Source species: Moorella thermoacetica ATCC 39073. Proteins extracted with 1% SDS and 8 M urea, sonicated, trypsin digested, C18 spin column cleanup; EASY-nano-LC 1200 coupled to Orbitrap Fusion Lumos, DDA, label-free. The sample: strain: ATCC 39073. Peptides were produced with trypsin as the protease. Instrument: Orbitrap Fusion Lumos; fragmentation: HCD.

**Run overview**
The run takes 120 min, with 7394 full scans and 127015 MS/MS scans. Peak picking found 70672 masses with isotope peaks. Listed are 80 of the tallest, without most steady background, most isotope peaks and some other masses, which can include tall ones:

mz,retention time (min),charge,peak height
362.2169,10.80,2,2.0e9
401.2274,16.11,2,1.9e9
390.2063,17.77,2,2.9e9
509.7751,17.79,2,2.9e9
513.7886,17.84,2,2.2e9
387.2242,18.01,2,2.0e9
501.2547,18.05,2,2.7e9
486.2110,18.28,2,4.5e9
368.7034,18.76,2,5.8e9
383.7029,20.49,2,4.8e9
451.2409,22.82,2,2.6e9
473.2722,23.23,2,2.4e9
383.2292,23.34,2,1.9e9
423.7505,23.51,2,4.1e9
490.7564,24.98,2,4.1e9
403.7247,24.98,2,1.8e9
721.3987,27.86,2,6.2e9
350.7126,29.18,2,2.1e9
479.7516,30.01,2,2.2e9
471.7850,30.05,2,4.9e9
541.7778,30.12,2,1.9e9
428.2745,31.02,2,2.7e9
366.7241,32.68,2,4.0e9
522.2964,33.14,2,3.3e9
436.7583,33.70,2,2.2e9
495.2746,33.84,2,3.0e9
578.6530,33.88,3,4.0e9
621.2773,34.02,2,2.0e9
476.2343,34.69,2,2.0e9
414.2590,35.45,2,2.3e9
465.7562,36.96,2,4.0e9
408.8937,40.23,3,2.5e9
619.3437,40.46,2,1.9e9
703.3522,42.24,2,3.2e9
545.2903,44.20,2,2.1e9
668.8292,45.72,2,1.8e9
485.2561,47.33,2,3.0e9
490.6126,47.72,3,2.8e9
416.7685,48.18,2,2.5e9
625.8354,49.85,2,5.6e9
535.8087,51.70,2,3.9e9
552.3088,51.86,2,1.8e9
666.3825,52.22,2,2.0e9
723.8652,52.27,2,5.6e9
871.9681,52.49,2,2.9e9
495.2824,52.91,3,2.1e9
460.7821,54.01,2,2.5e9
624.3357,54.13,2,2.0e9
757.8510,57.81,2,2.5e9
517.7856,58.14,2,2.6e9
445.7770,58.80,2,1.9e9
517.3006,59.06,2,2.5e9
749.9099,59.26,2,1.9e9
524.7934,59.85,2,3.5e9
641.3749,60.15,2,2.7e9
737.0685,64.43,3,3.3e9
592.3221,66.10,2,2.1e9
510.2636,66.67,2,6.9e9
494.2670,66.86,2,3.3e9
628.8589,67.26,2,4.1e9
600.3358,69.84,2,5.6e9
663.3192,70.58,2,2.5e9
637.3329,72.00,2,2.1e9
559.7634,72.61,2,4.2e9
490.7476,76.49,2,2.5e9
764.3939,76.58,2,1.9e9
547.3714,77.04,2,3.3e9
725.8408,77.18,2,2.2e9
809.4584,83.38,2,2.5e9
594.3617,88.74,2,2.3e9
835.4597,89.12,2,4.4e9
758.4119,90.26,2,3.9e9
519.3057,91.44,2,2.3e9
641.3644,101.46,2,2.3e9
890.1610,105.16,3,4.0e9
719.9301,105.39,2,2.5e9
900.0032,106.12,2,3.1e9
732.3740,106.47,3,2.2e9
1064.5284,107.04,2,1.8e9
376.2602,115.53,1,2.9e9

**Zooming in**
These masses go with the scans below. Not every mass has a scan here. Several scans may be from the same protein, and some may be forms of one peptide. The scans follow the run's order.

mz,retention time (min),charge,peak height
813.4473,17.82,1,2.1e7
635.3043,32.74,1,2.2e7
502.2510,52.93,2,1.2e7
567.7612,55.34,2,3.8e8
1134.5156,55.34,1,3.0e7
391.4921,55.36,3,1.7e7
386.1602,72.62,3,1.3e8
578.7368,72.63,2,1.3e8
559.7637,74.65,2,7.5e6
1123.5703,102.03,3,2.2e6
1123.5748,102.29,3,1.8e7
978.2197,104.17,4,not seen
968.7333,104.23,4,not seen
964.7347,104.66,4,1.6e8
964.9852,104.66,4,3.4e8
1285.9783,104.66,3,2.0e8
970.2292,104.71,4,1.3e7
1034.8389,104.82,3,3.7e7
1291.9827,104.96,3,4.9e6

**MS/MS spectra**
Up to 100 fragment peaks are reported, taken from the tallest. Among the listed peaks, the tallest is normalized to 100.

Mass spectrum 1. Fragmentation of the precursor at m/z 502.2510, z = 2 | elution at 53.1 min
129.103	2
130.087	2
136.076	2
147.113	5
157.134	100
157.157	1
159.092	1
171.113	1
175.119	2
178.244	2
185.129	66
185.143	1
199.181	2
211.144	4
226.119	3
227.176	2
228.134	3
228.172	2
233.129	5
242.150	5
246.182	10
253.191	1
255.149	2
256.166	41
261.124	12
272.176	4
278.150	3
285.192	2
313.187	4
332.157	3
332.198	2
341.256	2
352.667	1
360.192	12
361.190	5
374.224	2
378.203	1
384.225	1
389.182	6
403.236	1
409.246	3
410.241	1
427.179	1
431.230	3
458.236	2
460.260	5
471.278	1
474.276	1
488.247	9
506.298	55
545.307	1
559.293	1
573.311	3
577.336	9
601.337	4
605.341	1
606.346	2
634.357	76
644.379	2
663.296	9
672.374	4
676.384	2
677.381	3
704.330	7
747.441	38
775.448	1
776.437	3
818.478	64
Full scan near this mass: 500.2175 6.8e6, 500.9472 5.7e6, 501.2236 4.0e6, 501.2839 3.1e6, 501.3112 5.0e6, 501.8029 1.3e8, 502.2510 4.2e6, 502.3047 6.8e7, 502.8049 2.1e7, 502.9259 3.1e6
Match: not identified

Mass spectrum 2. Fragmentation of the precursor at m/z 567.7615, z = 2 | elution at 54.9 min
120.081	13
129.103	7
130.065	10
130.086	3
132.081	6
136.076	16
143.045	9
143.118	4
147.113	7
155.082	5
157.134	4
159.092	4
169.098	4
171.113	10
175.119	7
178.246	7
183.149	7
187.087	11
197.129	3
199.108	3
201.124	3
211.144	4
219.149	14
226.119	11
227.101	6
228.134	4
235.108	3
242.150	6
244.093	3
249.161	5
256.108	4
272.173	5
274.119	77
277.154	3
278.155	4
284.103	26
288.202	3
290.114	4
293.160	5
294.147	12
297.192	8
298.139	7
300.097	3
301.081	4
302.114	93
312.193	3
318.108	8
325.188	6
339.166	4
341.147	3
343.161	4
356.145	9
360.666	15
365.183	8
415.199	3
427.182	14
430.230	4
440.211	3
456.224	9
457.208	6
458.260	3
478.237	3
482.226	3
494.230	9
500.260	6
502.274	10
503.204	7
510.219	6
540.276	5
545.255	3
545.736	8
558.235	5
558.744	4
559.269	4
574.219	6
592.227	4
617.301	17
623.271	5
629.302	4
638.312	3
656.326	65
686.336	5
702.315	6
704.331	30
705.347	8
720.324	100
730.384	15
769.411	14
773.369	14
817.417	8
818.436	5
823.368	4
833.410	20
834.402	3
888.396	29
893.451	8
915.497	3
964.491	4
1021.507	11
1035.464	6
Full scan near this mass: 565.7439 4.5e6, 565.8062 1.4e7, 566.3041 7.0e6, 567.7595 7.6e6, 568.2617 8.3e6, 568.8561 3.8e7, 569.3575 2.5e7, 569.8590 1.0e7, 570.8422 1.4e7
Match: DWLPEEAM[+15.9949]K (prob. 99%)
Protein: D-xylose-binding periplasmic protein (Moth_2022, Q2RGX1)
Annotated peaks: 720.324 y6+ | 302.114 b2+ | 274.119 a2+ | 656.326 y6-CH4SO+ | 284.103 b2-H2O+ | 833.410 y7+ | 360.666 y6++ | 427.182 internal PEEA | 769.411 y7-CH4SO+ | 294.147 y2+ | 494.230 y4+ | 356.145 internal PEE | 365.183 y3+ | 147.113 y1+ | 129.103 y1-H2O+ | 574.219 internal PEEAM[+15.9949] | 702.315 y6-H2O+ | 623.271 y5+ | 430.230 y4-CH4SO+ | 823.368 b7-H2O+ | 559.269 y5-CH4SO+ | 159.092 Imm-W | 415.199 b3+ | 130.086 y1-NH3+

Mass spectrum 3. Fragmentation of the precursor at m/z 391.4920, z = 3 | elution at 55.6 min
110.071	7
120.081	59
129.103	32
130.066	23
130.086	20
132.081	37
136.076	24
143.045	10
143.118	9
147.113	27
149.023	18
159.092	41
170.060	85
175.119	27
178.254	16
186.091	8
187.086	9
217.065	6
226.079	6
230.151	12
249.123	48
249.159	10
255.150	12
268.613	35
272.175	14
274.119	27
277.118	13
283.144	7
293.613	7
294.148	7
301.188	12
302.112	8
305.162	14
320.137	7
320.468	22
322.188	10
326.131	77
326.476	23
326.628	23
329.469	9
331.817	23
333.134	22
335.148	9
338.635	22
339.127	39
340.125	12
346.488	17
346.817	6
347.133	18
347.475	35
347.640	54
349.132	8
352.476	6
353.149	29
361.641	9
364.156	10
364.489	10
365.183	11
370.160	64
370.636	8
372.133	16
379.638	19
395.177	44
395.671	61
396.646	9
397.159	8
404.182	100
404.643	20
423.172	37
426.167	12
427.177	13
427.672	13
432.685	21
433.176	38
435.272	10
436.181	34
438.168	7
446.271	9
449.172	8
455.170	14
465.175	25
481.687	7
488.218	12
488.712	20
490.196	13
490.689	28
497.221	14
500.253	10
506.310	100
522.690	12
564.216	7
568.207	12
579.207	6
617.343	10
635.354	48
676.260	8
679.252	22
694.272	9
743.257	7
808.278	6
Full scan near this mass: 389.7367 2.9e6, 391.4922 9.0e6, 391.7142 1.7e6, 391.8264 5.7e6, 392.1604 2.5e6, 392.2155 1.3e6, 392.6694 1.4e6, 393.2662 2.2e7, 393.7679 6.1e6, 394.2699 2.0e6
Match: DWLPEEAM[+15.9949]K with a calcium ion in place of two protons (+37.947 Da); the site is not settled (prob. 40%)
Protein: D-xylose-binding periplasmic protein (Moth_2022, Q2RGX1), if the peptide is right
Annotated peaks: 404.182 y7-CH4SO++ | 370.160 parent-CH4SO+++ | 347.640 y6-CH4SO++ | 159.092 Imm-W | 436.181 y7++ | 129.103 y1-H2O+ | 353.149 y8+++ | 147.113 y1+ | 274.119 a2+ | 679.252 b5+ | 130.086 y1-NH3+ | 379.638 y6++ | 427.672 y7-NH3++ | 277.118 y2-NH3+ | 427.177 y7-H2O++ | 230.151 y2-CH4SO+ | 301.188 y3-CH4SO+ | 365.183 y3+ | 694.272 y6-CH4SO+ | 302.112 b2+ | 370.636 y6-H2O++ | 294.148 y2+ | 808.278 b6+

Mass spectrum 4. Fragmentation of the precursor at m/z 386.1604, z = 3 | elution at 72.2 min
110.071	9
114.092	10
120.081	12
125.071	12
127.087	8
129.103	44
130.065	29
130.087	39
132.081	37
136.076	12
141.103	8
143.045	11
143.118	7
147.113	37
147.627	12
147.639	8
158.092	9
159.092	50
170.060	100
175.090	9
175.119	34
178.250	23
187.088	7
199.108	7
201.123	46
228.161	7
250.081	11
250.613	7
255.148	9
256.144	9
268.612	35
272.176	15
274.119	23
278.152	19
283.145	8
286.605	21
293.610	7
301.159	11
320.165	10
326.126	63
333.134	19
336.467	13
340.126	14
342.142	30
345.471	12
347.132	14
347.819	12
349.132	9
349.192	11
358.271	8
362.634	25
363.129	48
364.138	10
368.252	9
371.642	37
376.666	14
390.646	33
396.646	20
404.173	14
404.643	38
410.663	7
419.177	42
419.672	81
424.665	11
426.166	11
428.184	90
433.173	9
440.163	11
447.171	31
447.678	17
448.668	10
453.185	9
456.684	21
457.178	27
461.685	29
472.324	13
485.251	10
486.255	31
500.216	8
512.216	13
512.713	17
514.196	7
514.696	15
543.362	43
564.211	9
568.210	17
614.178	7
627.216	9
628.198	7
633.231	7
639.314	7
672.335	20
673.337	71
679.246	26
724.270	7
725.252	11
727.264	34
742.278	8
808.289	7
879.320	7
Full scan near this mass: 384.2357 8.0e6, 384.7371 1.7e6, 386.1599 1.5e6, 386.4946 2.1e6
Compared with scan 2, this peptide measures about 21.95 Da heavier. The peaks in common include that scan's y1+. Moved by the same mass, divided by the ion's charge: that scan's y6+ to 742.278, y6++ to 371.642.
Match: DWLPEEAMK and a calcium ion in place of two protons (+37.947 Da), position not fixed by the fragments (prob. 90%)
Protein: D-xylose-binding periplasmic protein (Moth_2022, Q2RGX1)
Annotated peaks: 428.184 y7++ | 419.672 y7-NH3++ | 159.092 Imm-W | 363.129 y6-NH3++ | 129.103 y1-H2O+ | 419.177 y7-H2O++ | 130.087 y1-NH3+ | 147.113 y1+ | 371.642 y6++ | 679.246 b5+ | 362.634 y6-H2O++ | 274.119 a2+ | 278.152 y2+ | 512.713 y8-NH3++ | 512.216 y8-H2O++ | 347.819 y8+++ | 725.252 y6-NH3+ | 349.192 y3+ | 627.216 y5-H2O+ | 564.211 internal WLPE[+37.9469] | 742.278 y6+ | 879.320 b7+ | 628.198 y5-NH3+ | 808.289 b6+ | 724.270 y6-H2O+

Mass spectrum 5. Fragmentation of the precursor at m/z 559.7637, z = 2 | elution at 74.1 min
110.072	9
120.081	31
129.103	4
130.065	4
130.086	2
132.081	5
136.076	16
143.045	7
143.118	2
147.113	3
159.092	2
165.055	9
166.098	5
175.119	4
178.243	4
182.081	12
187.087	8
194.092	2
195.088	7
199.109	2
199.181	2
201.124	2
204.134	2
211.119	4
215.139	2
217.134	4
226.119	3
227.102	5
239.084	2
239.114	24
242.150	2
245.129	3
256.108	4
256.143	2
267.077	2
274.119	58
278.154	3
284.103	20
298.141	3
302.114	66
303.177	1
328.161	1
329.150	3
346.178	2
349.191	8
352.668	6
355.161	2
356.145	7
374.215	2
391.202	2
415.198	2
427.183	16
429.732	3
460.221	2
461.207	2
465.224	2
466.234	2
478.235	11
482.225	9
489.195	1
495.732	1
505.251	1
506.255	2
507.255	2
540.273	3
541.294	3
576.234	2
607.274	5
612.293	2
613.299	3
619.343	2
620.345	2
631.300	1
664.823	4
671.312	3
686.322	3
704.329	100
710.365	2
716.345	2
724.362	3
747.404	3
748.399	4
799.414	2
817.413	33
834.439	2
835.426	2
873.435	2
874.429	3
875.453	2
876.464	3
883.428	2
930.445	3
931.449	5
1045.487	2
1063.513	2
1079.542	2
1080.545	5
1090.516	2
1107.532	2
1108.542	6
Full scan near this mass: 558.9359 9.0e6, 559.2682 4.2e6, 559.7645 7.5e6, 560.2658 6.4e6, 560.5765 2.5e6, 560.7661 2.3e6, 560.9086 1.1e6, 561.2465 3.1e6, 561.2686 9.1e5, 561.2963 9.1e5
Against scan 2, this peptide measures about 16.00 Da lighter. Recurring here: that scan's b2+, b3+ and y1+. Shifted by that mass: that scan's y2+ to 278.154, y3+ to 349.191, y4+ to 478.235, y5+ to 607.274, y6+ to 704.329.
Match: DWLPEEAMK (prob. 99%)
Protein: D-xylose-binding periplasmic protein (Moth_2022, Q2RGX1)
Annotated peaks: 704.329 y6+ | 302.114 b2+ | 274.119 a2+ | 817.413 y7+ | 284.103 b2-H2O+ | 427.183 internal PEEA | 478.235 y4+ | 349.191 y3+ | 356.145 internal PEE | 352.668 y6++ | 227.102 internal PE | 607.274 y5+ | 129.103 y1-H2O+ | 278.154 y2+ | 686.322 y6-H2O+ | 147.113 y1+ | 460.221 y4-H2O+ | 130.086 y1-NH3+ | 159.092 Imm-W | 415.198 b3+ | 199.109 internal PE-CO | 461.207 y4-NH3+

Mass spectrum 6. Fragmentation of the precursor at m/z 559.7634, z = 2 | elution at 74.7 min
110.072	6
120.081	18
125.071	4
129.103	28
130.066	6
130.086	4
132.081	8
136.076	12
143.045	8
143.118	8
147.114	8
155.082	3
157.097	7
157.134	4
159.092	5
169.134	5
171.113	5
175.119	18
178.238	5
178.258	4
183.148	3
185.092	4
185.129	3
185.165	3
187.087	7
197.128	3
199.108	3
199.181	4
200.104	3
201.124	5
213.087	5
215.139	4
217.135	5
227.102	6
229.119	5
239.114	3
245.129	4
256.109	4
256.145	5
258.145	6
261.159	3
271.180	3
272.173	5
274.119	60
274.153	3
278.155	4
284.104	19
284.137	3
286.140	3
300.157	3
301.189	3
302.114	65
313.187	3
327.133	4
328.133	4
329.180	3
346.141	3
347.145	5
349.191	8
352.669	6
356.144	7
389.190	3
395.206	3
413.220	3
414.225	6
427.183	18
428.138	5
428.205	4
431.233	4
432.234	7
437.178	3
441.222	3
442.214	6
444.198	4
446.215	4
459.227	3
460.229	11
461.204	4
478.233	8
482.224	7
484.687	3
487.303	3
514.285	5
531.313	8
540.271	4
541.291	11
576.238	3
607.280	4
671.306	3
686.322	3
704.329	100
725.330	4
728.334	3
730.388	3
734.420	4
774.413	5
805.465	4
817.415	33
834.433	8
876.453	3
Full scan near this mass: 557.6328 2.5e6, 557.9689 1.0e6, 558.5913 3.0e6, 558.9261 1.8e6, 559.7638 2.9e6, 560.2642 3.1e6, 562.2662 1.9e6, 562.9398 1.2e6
Same precursor as scan 5. The peaks in common include that scan's y1+, y2+, y3+, y4+, y5+, y6+, y6++ and y7+.
Match: DWLPEEAMK (prob. 99%)
Protein: D-xylose-binding periplasmic protein (Moth_2022, Q2RGX1)
Annotated peaks: 704.329 y6+ | 302.114 b2+ | 274.119 a2+ | 817.415 y7+ | 129.103 y1-H2O+ | 284.104 b2-H2O+ | 427.183 internal PEEA | 460.229 y4-H2O+ | 478.233 y4+ | 349.191 y3+ | 147.114 y1+ | 356.144 internal PEE | 227.102 internal PE | 352.669 y6++ | 159.092 Imm-W | 130.086 y1-NH3+ | 607.280 y5+ | 278.155 y2+ | 461.204 y4-NH3+ | 686.322 y6-H2O+ | 199.108 internal PE-CO

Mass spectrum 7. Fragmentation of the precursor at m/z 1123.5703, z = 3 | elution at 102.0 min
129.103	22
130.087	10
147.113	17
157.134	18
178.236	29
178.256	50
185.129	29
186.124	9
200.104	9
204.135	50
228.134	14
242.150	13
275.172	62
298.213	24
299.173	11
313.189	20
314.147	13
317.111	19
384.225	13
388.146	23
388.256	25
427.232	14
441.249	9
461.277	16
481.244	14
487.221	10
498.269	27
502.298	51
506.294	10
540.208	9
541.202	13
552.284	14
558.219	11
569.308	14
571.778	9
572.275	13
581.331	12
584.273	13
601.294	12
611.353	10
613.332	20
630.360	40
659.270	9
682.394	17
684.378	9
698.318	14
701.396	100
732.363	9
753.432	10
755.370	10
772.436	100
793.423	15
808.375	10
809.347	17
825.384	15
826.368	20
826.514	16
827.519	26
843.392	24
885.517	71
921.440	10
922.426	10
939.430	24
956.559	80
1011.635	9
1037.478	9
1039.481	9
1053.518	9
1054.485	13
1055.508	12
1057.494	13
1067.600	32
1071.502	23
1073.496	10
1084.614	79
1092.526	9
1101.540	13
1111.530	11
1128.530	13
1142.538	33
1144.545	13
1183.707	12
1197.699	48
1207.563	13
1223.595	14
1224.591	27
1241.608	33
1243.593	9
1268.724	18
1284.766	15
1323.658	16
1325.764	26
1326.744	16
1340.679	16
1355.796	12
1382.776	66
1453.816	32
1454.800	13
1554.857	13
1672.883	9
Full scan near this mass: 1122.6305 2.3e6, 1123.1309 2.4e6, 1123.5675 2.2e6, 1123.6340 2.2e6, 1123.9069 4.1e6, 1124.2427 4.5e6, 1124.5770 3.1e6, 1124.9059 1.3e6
Match: ALTSNNNQIDAVVASNDSTAGGAIQALAAQNLAGK (prob. 99%)
Protein: D-xylose-binding periplasmic protein (Moth_2022, Q2RGX1)
Annotated peaks: 772.436 y8+ | 701.396 y7+ | 956.559 y10+ | 1084.614 y11+ | 885.517 y9+ | 1382.776 y15+ | 275.172 y3+ | 502.298 y5+ | 204.135 y2+ | 1197.699 y12+ | 630.360 y6+ | 1142.538 b11+ | 1241.608 b12+ | 1453.816 y16+ | 185.129 b2+ | 1224.591 b12-NH3+ | 1325.764 y14+ | 388.256 y4+ | 843.392 b8+ | 388.146 internal ASND | 1071.502 b10+ | 129.103 y1-H2O+ | 613.332 y6-NH3+ | 313.189 internal AIQ | 826.368 b8-NH3+ | 317.111 internal SND | 1268.724 y13+ | 157.134 a2+ | 147.113 y1+ | 1323.658 b13-NH3+ | 1340.679 b13+ | 825.384 b8-H2O+ | 427.232 internal AQNL | 1223.595 b12-H2O+ | 228.134 internal NL | 698.318 b7-NH3+ | 242.150 internal QI | 584.273 b6-NH3+ | 384.225 internal AIQA | 1554.857 y17+ | 314.147 internal AQN | 1054.485 b10-NH3+ | 601.294 b6+ | 299.173 internal NLA | 130.087 y1-NH3+ | 186.124 y2-H2O+ | 200.104 internal QA

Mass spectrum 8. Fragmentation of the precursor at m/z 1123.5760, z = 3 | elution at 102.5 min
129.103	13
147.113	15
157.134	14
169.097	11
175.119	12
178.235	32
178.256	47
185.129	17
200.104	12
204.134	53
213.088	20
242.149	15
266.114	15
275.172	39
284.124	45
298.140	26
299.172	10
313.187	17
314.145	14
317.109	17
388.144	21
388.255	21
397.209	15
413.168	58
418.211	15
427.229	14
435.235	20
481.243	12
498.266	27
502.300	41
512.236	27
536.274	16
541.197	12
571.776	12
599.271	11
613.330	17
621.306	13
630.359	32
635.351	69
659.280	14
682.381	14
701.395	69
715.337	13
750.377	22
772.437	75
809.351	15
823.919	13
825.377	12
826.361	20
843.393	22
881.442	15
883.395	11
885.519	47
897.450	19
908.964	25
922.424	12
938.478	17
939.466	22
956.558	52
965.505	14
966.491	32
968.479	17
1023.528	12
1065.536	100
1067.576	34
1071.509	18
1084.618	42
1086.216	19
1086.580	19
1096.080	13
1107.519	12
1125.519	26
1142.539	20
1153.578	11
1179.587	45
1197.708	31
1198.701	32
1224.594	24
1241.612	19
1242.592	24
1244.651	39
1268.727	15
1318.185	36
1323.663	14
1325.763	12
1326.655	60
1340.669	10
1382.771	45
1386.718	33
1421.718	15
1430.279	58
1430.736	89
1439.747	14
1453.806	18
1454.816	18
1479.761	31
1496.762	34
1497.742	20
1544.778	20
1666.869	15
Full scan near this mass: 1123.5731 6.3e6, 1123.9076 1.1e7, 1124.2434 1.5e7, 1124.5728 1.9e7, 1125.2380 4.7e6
The same precursor as scan 7. The peaks in common include scan 7's y9+, y10+, y11+, y12+, y13+, y14+, y15+ and y16+.
Match: ALTSNNNQIDAVVASNDSTAGGAIQALAAQNLAGK (prob. 99%)
Protein: D-xylose-binding periplasmic protein (Moth_2022, Q2RGX1)
Annotated peaks: 772.437 y8+ | 701.395 y7+ | 204.134 y2+ | 956.558 y10+ | 885.519 y9+ | 1382.771 y15+ | 1084.618 y11+ | 502.300 y5+ | 275.172 y3+ | 1067.576 y11-NH3+ | 630.359 y6+ | 1197.708 y12+ | 1125.519 b11-NH3+ | 1224.594 b12-NH3+ | 939.466 b9-NH3+ | 843.393 b8+ | 388.255 y4+ | 388.144 internal ASND | 826.361 b8-NH3+ | 1142.539 b11+ | 1241.612 b12+ | 1454.816 y16+ M+1 | 1071.509 b10+ | 1453.806 y16+ | 938.478 b9-H2O+ | 317.109 internal SND | 185.129 b2+ | 313.187 internal AIQ | 613.330 y6-NH3+ | 1268.727 y13+ | 242.149 internal GAI | 147.113 y1+ | 157.134 a2+ | 1323.663 b13-NH3+ | 427.229 internal AQNL | 314.145 internal AQN | 715.337 b7+ | 129.103 y1-H2O+ | 1325.763 y14+ | 825.377 b8-H2O+ | 299.172 internal NLA | 1340.669 b13+

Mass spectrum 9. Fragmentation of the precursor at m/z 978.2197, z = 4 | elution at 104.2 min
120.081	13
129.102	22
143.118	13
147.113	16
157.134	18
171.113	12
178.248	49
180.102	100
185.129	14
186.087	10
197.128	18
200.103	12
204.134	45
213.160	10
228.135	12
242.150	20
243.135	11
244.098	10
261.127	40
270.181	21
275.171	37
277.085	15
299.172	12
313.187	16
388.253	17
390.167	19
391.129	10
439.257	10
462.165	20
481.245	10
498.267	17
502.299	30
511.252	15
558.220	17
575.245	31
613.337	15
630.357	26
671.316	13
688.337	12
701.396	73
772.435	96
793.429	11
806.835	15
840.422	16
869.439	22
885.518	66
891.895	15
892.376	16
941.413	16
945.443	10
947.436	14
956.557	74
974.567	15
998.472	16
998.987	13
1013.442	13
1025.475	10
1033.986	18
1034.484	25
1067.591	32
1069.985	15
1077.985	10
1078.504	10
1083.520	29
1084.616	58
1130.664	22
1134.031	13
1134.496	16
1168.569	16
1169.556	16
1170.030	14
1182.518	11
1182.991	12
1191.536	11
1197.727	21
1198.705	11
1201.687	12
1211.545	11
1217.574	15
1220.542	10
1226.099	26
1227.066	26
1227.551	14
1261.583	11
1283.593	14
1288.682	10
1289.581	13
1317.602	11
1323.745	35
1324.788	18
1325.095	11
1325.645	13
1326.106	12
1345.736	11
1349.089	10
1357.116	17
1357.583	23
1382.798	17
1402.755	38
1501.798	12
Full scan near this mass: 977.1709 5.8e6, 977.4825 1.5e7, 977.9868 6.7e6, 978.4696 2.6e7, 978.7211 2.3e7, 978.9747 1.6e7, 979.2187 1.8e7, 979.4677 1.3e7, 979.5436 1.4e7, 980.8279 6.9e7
Compared with scan 8, the neutral mass is about 541.14 Da heavier. Recurring here: that scan's y5+, y6+, y7+, y8+, y9+, y10+, y11+ and y15+.
Match: IM[+15.9949]ENALTSNNNQIDAVVASNDSTAGGAIQALAAQNLAGK with a calcium ion in place of two protons (+37.947 Da); the site is not settled (prob. 90%)
Protein: D-xylose-binding periplasmic protein (Moth_2022, Q2RGX1)
Annotated peaks: 772.435 y8+ | 956.557 y10+ | 701.396 y7+ | 885.518 y9+ | 1084.616 y11+ | 204.134 y2+ | 261.127 b2+ | 275.171 y3+ | 1067.591 y11-NH3+ | 575.245 b5+ | 502.299 y5+ | 1083.520 y23++ | 630.357 y6+ | 1226.099 y26++ | 1034.484 y22++ M+1 | 129.102 y1-H2O+ | 270.181 internal AVV | 462.165 internal M[+15.9949]ENA | 242.150 internal QI | 390.167 b3+ | 157.134 internal AL-CO | 1033.986 y22++ | 197.128 b2-CH4SO+ | 388.253 y4+ | 558.220 b5-NH3+ | 1382.798 y15+ | 998.472 y21++ | 313.187 internal AIQ | 147.113 y1+ | 1168.569 y25++ | 277.085 internal M[+15.9949]E | 613.337 y6-NH3+ | 511.252 b5-CH4SO+ | 1217.574 y26-NH3++ | 185.129 internal AL | 671.316 b6-NH3+ | 143.118 internal AV-CO | 299.172 internal NAL | 200.103 internal QA | 688.337 b6+ | 228.135 internal NL | 171.113 internal AV | 243.135 y5-NH3++ | 186.087 internal NA | 391.129 internal M[+15.9949]EN | 1025.475 y22-NH3++

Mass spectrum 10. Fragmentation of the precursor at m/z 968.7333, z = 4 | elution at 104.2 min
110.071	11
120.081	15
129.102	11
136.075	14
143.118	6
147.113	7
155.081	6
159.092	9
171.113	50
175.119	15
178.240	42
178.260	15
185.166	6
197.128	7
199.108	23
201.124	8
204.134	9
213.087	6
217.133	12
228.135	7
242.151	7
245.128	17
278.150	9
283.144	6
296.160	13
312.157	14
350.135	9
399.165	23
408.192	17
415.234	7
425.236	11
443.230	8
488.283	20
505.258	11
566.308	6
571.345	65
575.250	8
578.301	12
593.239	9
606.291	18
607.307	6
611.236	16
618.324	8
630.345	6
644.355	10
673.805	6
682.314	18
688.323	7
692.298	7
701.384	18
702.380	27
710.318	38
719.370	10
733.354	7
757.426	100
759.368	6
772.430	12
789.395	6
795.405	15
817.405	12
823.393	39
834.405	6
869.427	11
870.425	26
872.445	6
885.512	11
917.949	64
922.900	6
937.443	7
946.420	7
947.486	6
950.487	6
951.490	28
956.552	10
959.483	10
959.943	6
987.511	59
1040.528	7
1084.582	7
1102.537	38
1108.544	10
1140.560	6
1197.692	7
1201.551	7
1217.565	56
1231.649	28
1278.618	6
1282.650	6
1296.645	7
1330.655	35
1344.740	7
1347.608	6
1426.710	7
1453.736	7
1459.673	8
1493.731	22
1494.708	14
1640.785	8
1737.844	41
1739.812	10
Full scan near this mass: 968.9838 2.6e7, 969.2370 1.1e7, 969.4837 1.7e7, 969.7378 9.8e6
Compared with scan 9, this peptide measures about 37.95 Da lighter. Shared peaks include that scan's b5+, b6+, y1+, y2+, y7+, y8+, y9+ and y10+.
Match: IM[+15.9949]ENALTSNNNQIDAVVASNDSTAGGAIQALAAQNLAGK (prob. 90%)
Protein: D-xylose-binding periplasmic protein (Moth_2022, Q2RGX1)
Annotated peaks: 701.384 y7+ | 772.430 y8+ | 129.102 y1-H2O+ | 885.512 y9+ | 956.552 y10+ | 204.134 y2+ | 575.250 b5+ | 1459.673 b13+ | 1197.692 y12+ | 147.113 y1+ | 197.128 b2-CH4SO+ | 688.323 b6+

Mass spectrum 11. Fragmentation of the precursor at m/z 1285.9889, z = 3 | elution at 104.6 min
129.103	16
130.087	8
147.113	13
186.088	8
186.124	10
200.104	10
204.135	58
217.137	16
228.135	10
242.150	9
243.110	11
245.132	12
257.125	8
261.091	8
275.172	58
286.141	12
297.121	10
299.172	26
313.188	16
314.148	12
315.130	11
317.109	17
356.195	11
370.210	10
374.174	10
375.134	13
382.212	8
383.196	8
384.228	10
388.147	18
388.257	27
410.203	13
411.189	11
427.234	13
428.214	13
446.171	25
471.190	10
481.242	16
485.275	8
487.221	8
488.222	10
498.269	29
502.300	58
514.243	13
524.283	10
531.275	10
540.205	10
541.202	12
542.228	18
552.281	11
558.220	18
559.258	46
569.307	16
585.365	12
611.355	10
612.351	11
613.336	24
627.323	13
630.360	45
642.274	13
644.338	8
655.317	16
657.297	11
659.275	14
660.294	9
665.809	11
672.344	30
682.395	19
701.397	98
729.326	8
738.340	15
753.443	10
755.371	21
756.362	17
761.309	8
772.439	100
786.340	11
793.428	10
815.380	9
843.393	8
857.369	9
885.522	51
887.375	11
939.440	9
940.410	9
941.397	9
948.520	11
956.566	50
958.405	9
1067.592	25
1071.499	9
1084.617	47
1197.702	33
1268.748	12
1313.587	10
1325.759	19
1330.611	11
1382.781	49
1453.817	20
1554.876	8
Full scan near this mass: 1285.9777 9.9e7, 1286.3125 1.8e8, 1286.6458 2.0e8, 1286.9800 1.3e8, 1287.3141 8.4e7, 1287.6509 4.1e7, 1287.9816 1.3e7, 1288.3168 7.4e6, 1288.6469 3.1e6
Against scan 10, the neutral mass is about 15.96 Da lighter. Recurring here: scan 10's y1+, y2+, y7+, y8+, y9+ and y12+.
Match: IMENALTSNNNQIDAVVASNDSTAGGAIQALAAQNLAGK (prob. 90%)
Protein: D-xylose-binding periplasmic protein (Moth_2022, Q2RGX1)
Annotated peaks: 772.439 y8+ | 701.397 y7+ | 204.135 y2+ | 275.172 y3+ | 502.300 y5+ | 885.522 y9+ | 1382.781 y15+ | 1084.617 y11+ | 559.258 b5+ | 630.360 y6+ | 1197.702 y12+ | 672.344 b6+ | 388.257 y4+ | 299.172 internal NAL | 446.171 internal MENA | 1067.592 y11-NH3+ | 613.336 y6-NH3+ | 755.371 b7-H2O+ | 1453.817 y16+ | 1325.759 y14+ | 388.147 internal ASND | 542.228 b5-NH3+ | 756.362 b7-NH3+ | 317.109 internal SND | 129.103 y1-H2O+ | 313.188 internal AIQ | 655.317 b6-NH3+ | 217.137 a2+ | 427.234 internal AQNL | 428.214 internal ENAL | 147.113 y1+ | 375.134 internal MEN | 1268.748 y13+ | 286.141 internal DAV | 245.132 b2+ | 314.148 internal AQN | 243.110 internal NQ | 1330.611 b12+ | 315.130 internal ENA | 356.195 internal NQI | 488.222 b4+ | 200.104 internal QA | 1313.587 b12-NH3+ | 370.210 internal GAIQ | 374.174 b3+ | 297.121 internal ENA-H2O | 471.190 b4-NH3+ | 384.228 internal AIQA | 186.124 y2-H2O+ | 228.135 internal NL | 242.150 internal QI | 130.087 y1-NH3+ | 257.125 internal AGGA | 485.275 y5-NH3+ | 261.091 internal ME | 1554.876 y17+ | 843.393 b8-NH3+ | 186.088 internal NA

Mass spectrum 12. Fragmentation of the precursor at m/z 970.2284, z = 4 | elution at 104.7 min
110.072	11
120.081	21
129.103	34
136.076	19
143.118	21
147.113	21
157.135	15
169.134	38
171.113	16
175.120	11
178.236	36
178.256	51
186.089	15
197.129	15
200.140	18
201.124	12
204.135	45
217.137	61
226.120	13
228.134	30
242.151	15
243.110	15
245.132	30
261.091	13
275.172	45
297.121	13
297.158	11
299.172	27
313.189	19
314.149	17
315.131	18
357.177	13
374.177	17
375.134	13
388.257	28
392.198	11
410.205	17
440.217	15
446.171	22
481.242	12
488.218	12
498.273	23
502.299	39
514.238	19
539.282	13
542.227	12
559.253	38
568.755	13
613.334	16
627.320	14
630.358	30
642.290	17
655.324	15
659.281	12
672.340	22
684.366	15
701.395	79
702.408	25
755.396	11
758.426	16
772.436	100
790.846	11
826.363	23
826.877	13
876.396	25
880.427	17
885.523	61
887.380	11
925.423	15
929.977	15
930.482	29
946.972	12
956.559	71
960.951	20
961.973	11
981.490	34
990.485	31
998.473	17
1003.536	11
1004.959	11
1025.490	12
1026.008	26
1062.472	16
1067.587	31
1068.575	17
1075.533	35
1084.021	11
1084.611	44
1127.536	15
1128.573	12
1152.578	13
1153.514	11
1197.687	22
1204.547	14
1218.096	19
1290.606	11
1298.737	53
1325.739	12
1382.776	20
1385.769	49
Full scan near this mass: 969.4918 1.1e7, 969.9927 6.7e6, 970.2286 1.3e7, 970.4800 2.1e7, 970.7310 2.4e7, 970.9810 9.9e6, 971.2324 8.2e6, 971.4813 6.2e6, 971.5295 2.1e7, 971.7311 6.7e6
Against scan 11, this peptide measures about 21.94 Da heavier. The peaks in common include that scan's y6+, y7+, y8+, y9+, y11+, y12+, y14+ and y15+.
Match: IMENALTSNNNQIDAVVASNDSTAGGAIQALAAQNLAGK + a sodium ion in place of a proton (+21.982 Da) (site open) (prob. 90%)
Protein: D-xylose-binding periplasmic protein (Moth_2022, Q2RGX1)
Annotated peaks: 772.436 y8+ | 701.395 y7+ | 956.559 y10+ | 217.137 a2+ | 885.523 y9+ | 275.172 y3+ | 204.135 y2+ | 1084.611 y11+ | 502.299 y5+ | 559.253 b5+ | 1075.533 y23++ | 129.103 y1-H2O+ | 981.490 y21-H2O++ | 1067.587 y11-NH3+ | 990.485 y21++ | 245.132 b2+ | 630.358 y6+ | 228.134 internal NL | 388.257 y4+ | 299.172 internal NAL | 1026.008 y22++ | 672.340 b6+ | 446.171 internal MENA | 1197.687 y12+ | 143.118 internal AV-CO | 147.113 y1+ | 1382.776 y15+ | 313.189 internal AIQ | 1218.096 y26++ | 315.131 internal ENA | 200.140 internal NL-CO | 374.177 b3+ | 613.334 y6-NH3+ | 171.113 internal AV | 684.366 y7-NH3+ | 242.151 internal QI | 243.110 internal NQ | 655.324 b6-NH3+ | 186.089 internal NA | 357.177 internal QID | 297.121 internal ENA-H2O | 261.091 internal ME | 375.134 internal MEN | 946.972 y20++ | 542.227 b5-NH3+ | 1325.739 y14+ | 488.218 b4+ | 755.396 y8-NH3+

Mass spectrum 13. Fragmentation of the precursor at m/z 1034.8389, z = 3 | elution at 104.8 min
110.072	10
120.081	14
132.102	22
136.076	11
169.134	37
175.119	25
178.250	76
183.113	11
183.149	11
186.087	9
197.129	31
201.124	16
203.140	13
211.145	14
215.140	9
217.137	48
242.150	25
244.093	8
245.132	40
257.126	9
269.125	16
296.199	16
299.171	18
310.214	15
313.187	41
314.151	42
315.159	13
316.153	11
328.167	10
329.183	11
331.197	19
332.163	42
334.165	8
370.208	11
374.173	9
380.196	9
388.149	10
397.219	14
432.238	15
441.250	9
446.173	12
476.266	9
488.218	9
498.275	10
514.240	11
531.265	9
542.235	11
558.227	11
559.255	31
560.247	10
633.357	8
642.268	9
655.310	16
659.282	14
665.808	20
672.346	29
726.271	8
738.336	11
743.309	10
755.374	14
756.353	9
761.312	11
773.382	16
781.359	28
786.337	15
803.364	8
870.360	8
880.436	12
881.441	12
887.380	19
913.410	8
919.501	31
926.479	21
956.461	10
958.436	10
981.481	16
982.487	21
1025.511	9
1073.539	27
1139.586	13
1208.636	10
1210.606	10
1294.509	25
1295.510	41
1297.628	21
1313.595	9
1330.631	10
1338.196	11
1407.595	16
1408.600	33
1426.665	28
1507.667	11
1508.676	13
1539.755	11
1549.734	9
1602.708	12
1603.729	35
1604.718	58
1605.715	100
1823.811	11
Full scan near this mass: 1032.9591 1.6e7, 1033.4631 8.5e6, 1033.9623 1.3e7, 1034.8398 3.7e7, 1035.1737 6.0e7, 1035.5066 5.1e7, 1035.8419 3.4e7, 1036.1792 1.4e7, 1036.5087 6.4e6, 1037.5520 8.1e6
Relative to scan 11, this peptide measures about 753.45 Da lighter. Shared peaks include that scan's b2+, b3+, b4+, b5+, b6+ and b12+.
Match: IMENALTSNNNQIDAVVASNDSTAGGAIQAL (prob. 90%)
Protein: D-xylose-binding periplasmic protein (Moth_2022, Q2RGX1)
Annotated peaks: 217.137 a2+ | 313.187 y3-H2O+ | 245.132 b2+ | 559.255 b5+ | 672.346 b6+ | 1426.665 b13-NH3+ | 132.102 y1+ | 331.197 y3+ | 773.382 b7+ | 655.310 b6-NH3+ | 755.374 b7-H2O+ | 203.140 y2+ | 542.235 b5-NH3+ | 956.461 b9-H2O+ | 1330.631 b12+ | 756.353 b7-NH3+ | 1313.595 b12-NH3+ | 488.218 b4+ | 374.173 b3+

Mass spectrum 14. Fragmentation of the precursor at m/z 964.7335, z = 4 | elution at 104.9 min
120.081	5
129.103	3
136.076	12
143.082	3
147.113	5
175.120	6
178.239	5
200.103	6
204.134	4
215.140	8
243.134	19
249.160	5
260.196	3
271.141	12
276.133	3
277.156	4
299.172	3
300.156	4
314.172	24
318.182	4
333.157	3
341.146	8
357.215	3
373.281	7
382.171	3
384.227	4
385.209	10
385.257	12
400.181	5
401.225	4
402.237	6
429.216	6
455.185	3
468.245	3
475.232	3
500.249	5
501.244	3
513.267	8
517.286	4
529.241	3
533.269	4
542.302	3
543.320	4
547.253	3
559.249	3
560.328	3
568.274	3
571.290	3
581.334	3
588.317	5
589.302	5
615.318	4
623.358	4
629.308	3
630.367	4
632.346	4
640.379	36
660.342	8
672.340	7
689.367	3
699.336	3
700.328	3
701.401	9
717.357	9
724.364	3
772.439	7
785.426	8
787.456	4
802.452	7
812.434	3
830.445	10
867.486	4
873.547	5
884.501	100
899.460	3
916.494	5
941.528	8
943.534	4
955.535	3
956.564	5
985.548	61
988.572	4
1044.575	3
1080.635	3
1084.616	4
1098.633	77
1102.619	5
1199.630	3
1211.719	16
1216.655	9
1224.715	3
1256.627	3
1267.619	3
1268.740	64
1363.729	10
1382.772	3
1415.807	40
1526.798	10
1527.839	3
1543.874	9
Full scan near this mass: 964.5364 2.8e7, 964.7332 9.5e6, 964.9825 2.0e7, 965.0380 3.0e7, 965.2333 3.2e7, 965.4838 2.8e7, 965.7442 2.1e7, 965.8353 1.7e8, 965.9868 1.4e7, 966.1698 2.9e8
Same neutral mass as scan 11, at another charge and at about the same time. Shared peaks include scan 11's y1+, y2+, y6+, y7+, y8+, y11+, y13+ and y15+.
Match: IMENALTSNNNQIDAVVASNDSTAGGAIQALAAQNLAGK (prob. 90%)
Protein: D-xylose-binding periplasmic protein (Moth_2022, Q2RGX1)
Annotated peaks: 1268.740 y13+ | 701.401 y7+ | 772.439 y8+ | 672.340 b6+ | 147.113 y1+ | 956.564 y10+ | 1084.616 y11+ | 630.367 y6+ | 204.134 y2+ | 812.434 y18-H2O++ | 129.103 y1-H2O+ | 559.249 b5+ | 1382.772 y15+
Likely interfering peptide: LEAAQFGILTPFPGTPLR, 2+, precursor 964.54. Ions: 175.120 y1+ | 243.134 b2+ | 314.172 b3+ | 385.209 b4+ | 385.257 y3+ | 513.267 b5+ | 640.379 y6+ | 660.342 b6+ | 717.357 b7+ | 830.445 b8+ | 884.501 y8+ | 943.534 b9+ | 985.548 y9+ | 1044.575 b10+ | 1098.633 y10+ | 1211.719 y11+ | 1415.807 y13+ | 1543.874 y14+

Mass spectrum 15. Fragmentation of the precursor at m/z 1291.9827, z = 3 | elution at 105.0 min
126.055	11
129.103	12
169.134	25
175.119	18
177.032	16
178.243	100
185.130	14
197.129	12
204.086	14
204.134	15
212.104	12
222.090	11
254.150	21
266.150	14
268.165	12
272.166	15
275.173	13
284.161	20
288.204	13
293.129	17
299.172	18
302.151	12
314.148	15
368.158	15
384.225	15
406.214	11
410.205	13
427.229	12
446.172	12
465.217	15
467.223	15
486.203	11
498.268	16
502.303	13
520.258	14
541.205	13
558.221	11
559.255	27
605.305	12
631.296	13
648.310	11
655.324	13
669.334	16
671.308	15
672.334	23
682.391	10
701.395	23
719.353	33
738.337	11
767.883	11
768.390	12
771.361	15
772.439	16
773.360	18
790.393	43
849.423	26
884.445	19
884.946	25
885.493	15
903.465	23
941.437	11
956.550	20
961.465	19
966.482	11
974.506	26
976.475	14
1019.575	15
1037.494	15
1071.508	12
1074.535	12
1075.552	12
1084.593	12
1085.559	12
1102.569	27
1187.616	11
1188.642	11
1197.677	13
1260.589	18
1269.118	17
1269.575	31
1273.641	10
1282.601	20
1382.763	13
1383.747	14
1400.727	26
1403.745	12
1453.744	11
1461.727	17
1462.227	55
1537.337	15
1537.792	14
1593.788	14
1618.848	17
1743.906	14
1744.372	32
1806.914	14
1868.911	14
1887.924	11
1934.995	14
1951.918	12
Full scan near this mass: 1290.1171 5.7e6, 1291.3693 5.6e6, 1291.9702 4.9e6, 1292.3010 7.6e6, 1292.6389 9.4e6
Match: IM[+15.9949]ENALTSNNNQIDAVVASNDSTAGGAIQALAAQNLAGK selected as M+2 (prob. 50%)
Protein: D-xylose-binding periplasmic protein (Moth_2022, Q2RGX1), if the peptide is right
Annotated peaks: 701.395 y7+ | 1282.601 b12-CH4SO+ | 956.550 y10+ | 772.439 y8+ | 671.308 b6-NH3+ | 204.134 y2+ | 771.361 b7-H2O+ | 1382.763 y15+ | 1197.677 y12+ | 502.303 y5+ | 275.173 y3+ | 197.129 b2-CH4SO+ | 129.103 y1-H2O+ | 1084.593 y11+ | 558.221 b5-NH3+ | 486.203 b4-H2O+

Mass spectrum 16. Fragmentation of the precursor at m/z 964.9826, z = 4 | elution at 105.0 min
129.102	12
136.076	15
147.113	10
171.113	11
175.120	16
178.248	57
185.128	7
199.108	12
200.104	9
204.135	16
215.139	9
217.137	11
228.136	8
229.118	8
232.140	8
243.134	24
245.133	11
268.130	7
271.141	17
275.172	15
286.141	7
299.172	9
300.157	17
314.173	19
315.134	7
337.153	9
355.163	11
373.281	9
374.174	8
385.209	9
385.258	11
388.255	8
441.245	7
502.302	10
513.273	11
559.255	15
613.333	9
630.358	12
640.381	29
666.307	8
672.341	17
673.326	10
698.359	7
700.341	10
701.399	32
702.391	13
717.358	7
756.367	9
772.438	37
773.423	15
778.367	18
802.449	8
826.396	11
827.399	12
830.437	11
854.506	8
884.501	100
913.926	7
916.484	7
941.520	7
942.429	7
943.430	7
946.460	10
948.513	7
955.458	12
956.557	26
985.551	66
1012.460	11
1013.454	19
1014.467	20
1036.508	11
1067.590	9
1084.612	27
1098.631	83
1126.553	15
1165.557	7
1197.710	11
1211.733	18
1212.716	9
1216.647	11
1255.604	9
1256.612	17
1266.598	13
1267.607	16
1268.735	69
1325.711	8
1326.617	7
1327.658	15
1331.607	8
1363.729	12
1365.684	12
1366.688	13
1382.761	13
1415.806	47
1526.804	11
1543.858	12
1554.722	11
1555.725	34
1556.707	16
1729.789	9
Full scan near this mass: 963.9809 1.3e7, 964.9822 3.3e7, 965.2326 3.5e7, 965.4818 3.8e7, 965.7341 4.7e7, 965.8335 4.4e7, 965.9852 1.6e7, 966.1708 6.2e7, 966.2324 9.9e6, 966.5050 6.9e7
Match: IMENALTSNN[+0.9840]NQIDAVVASNDSTAGGAIQALAAQNLAGK (prob. 30%); or IMENALTSN[+0.9840]NNQIDAVVASNDSTAGGAIQALAAQNLAGK (prob. 30%); or IMENALTSNNN[+0.9840]QIDAVVASNDSTAGGAIQALAAQNLAGK (prob. 25%); or IMENALTSNNNQ[+0.9840]IDAVVASNDSTAGGAIQALAAQNLAGK (prob. 10%)
The peaks do not settle the modification site.
Protein: D-xylose-binding periplasmic protein (Moth_2022, Q2RGX1)
Annotated peaks for the leading candidate: 1268.735 y13+ | 772.438 y8+ | 701.399 y7+ | 1084.612 y11+ | 956.557 y10+ | 672.341 b6+ | 271.141 internal AAQ | 300.157 internal IDA | 204.135 y2+ | 275.172 y3+ | 559.255 b5+ | 1382.761 y15+ | 630.358 y6+ | 129.102 y1-H2O+ | 245.133 b2+ | 1197.710 y12+ | 217.137 a2+ | 502.302 y5+ | 147.113 y1+ | 756.367 b7-NH3+ | 1729.789 b16+ | 385.209 internal DAVV | 1067.590 y11-NH3+ | 299.172 internal NAL | 613.333 y6-NH3+ | 374.174 b3+ | 1331.607 b12+ | 388.255 y4+ | 286.141 internal DAV

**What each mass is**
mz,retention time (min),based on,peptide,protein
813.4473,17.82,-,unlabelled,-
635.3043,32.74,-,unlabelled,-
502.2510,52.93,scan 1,unlabelled,-
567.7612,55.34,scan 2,DWLPEEAM[+15.9949]K,D-xylose-binding periplasmic protein (Q2RGX1)
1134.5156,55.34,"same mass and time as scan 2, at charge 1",DWLPEEAM[+15.9949]K,D-xylose-binding periplasmic protein (Q2RGX1)
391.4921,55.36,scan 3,DWLPEEAM[+15.9949]K with a calcium ion in place of two protons (+37.947 Da); the site is not settled (only a guess),"D-xylose-binding periplasmic protein (Q2RGX1), if the peptide is right"
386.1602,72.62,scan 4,DWLPEEAMK with a calcium ion in place of two protons (+37.947 Da) (unlocalised),D-xylose-binding periplasmic protein (Q2RGX1)
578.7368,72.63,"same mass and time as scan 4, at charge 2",DWLPEEAMK with a calcium ion in place of two protons (+37.947 Da); the site is not settled,D-xylose-binding periplasmic protein (Q2RGX1)
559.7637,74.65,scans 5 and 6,DWLPEEAMK,D-xylose-binding periplasmic protein (Q2RGX1)
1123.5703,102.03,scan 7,ALTSNNNQIDAVVASNDSTAGGAIQALAAQNLAGK,D-xylose-binding periplasmic protein (Q2RGX1)
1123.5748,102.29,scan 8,ALTSNNNQIDAVVASNDSTAGGAIQALAAQNLAGK,D-xylose-binding periplasmic protein (Q2RGX1)
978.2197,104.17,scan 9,"IM[+15.9949]ENALTSNNNQIDAVVASNDSTAGGAIQALAAQNLAGK plus a calcium ion in place of two protons (+37.947 Da), site not determined",D-xylose-binding periplasmic protein (Q2RGX1)
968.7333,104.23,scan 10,IM[+15.9949]ENALTSNNNQIDAVVASNDSTAGGAIQALAAQNLAGK,D-xylose-binding periplasmic protein (Q2RGX1)
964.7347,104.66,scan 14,IMENALTSNNNQIDAVVASNDSTAGGAIQALAAQNLAGK,D-xylose-binding periplasmic protein (Q2RGX1)
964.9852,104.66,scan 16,IMENALTSNN[+0.9840]NQIDAVVASNDSTAGGAIQALAAQNLAGK (site uncertain),D-xylose-binding periplasmic protein (Q2RGX1)
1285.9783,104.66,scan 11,IMENALTSNNNQIDAVVASNDSTAGGAIQALAAQNLAGK,D-xylose-binding periplasmic protein (Q2RGX1)
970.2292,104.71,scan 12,IMENALTSNNNQIDAVVASNDSTAGGAIQALAAQNLAGK with a sodium ion in place of a proton (+21.982 Da); the site is not settled,D-xylose-binding periplasmic protein (Q2RGX1)
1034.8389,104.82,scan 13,IMENALTSNNNQIDAVVASNDSTAGGAIQAL,D-xylose-binding periplasmic protein (Q2RGX1)
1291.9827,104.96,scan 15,IM[+15.9949]ENALTSNNNQIDAVVASNDSTAGGAIQALAAQNLAGK selected as M+2 (only a guess),"D-xylose-binding periplasmic protein (Q2RGX1), if the peptide is right"

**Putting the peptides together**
- Scans 2, 4, 5, 6, 7, 8, 9, 10, 11, 12, 13, 14 and 16: 4 peptides of D-xylose-binding periplasmic protein (Moth_2022, Q2RGX1). These scans cover residues 214-261 of its 381 residues. Scans 3 and 15 may belong here too.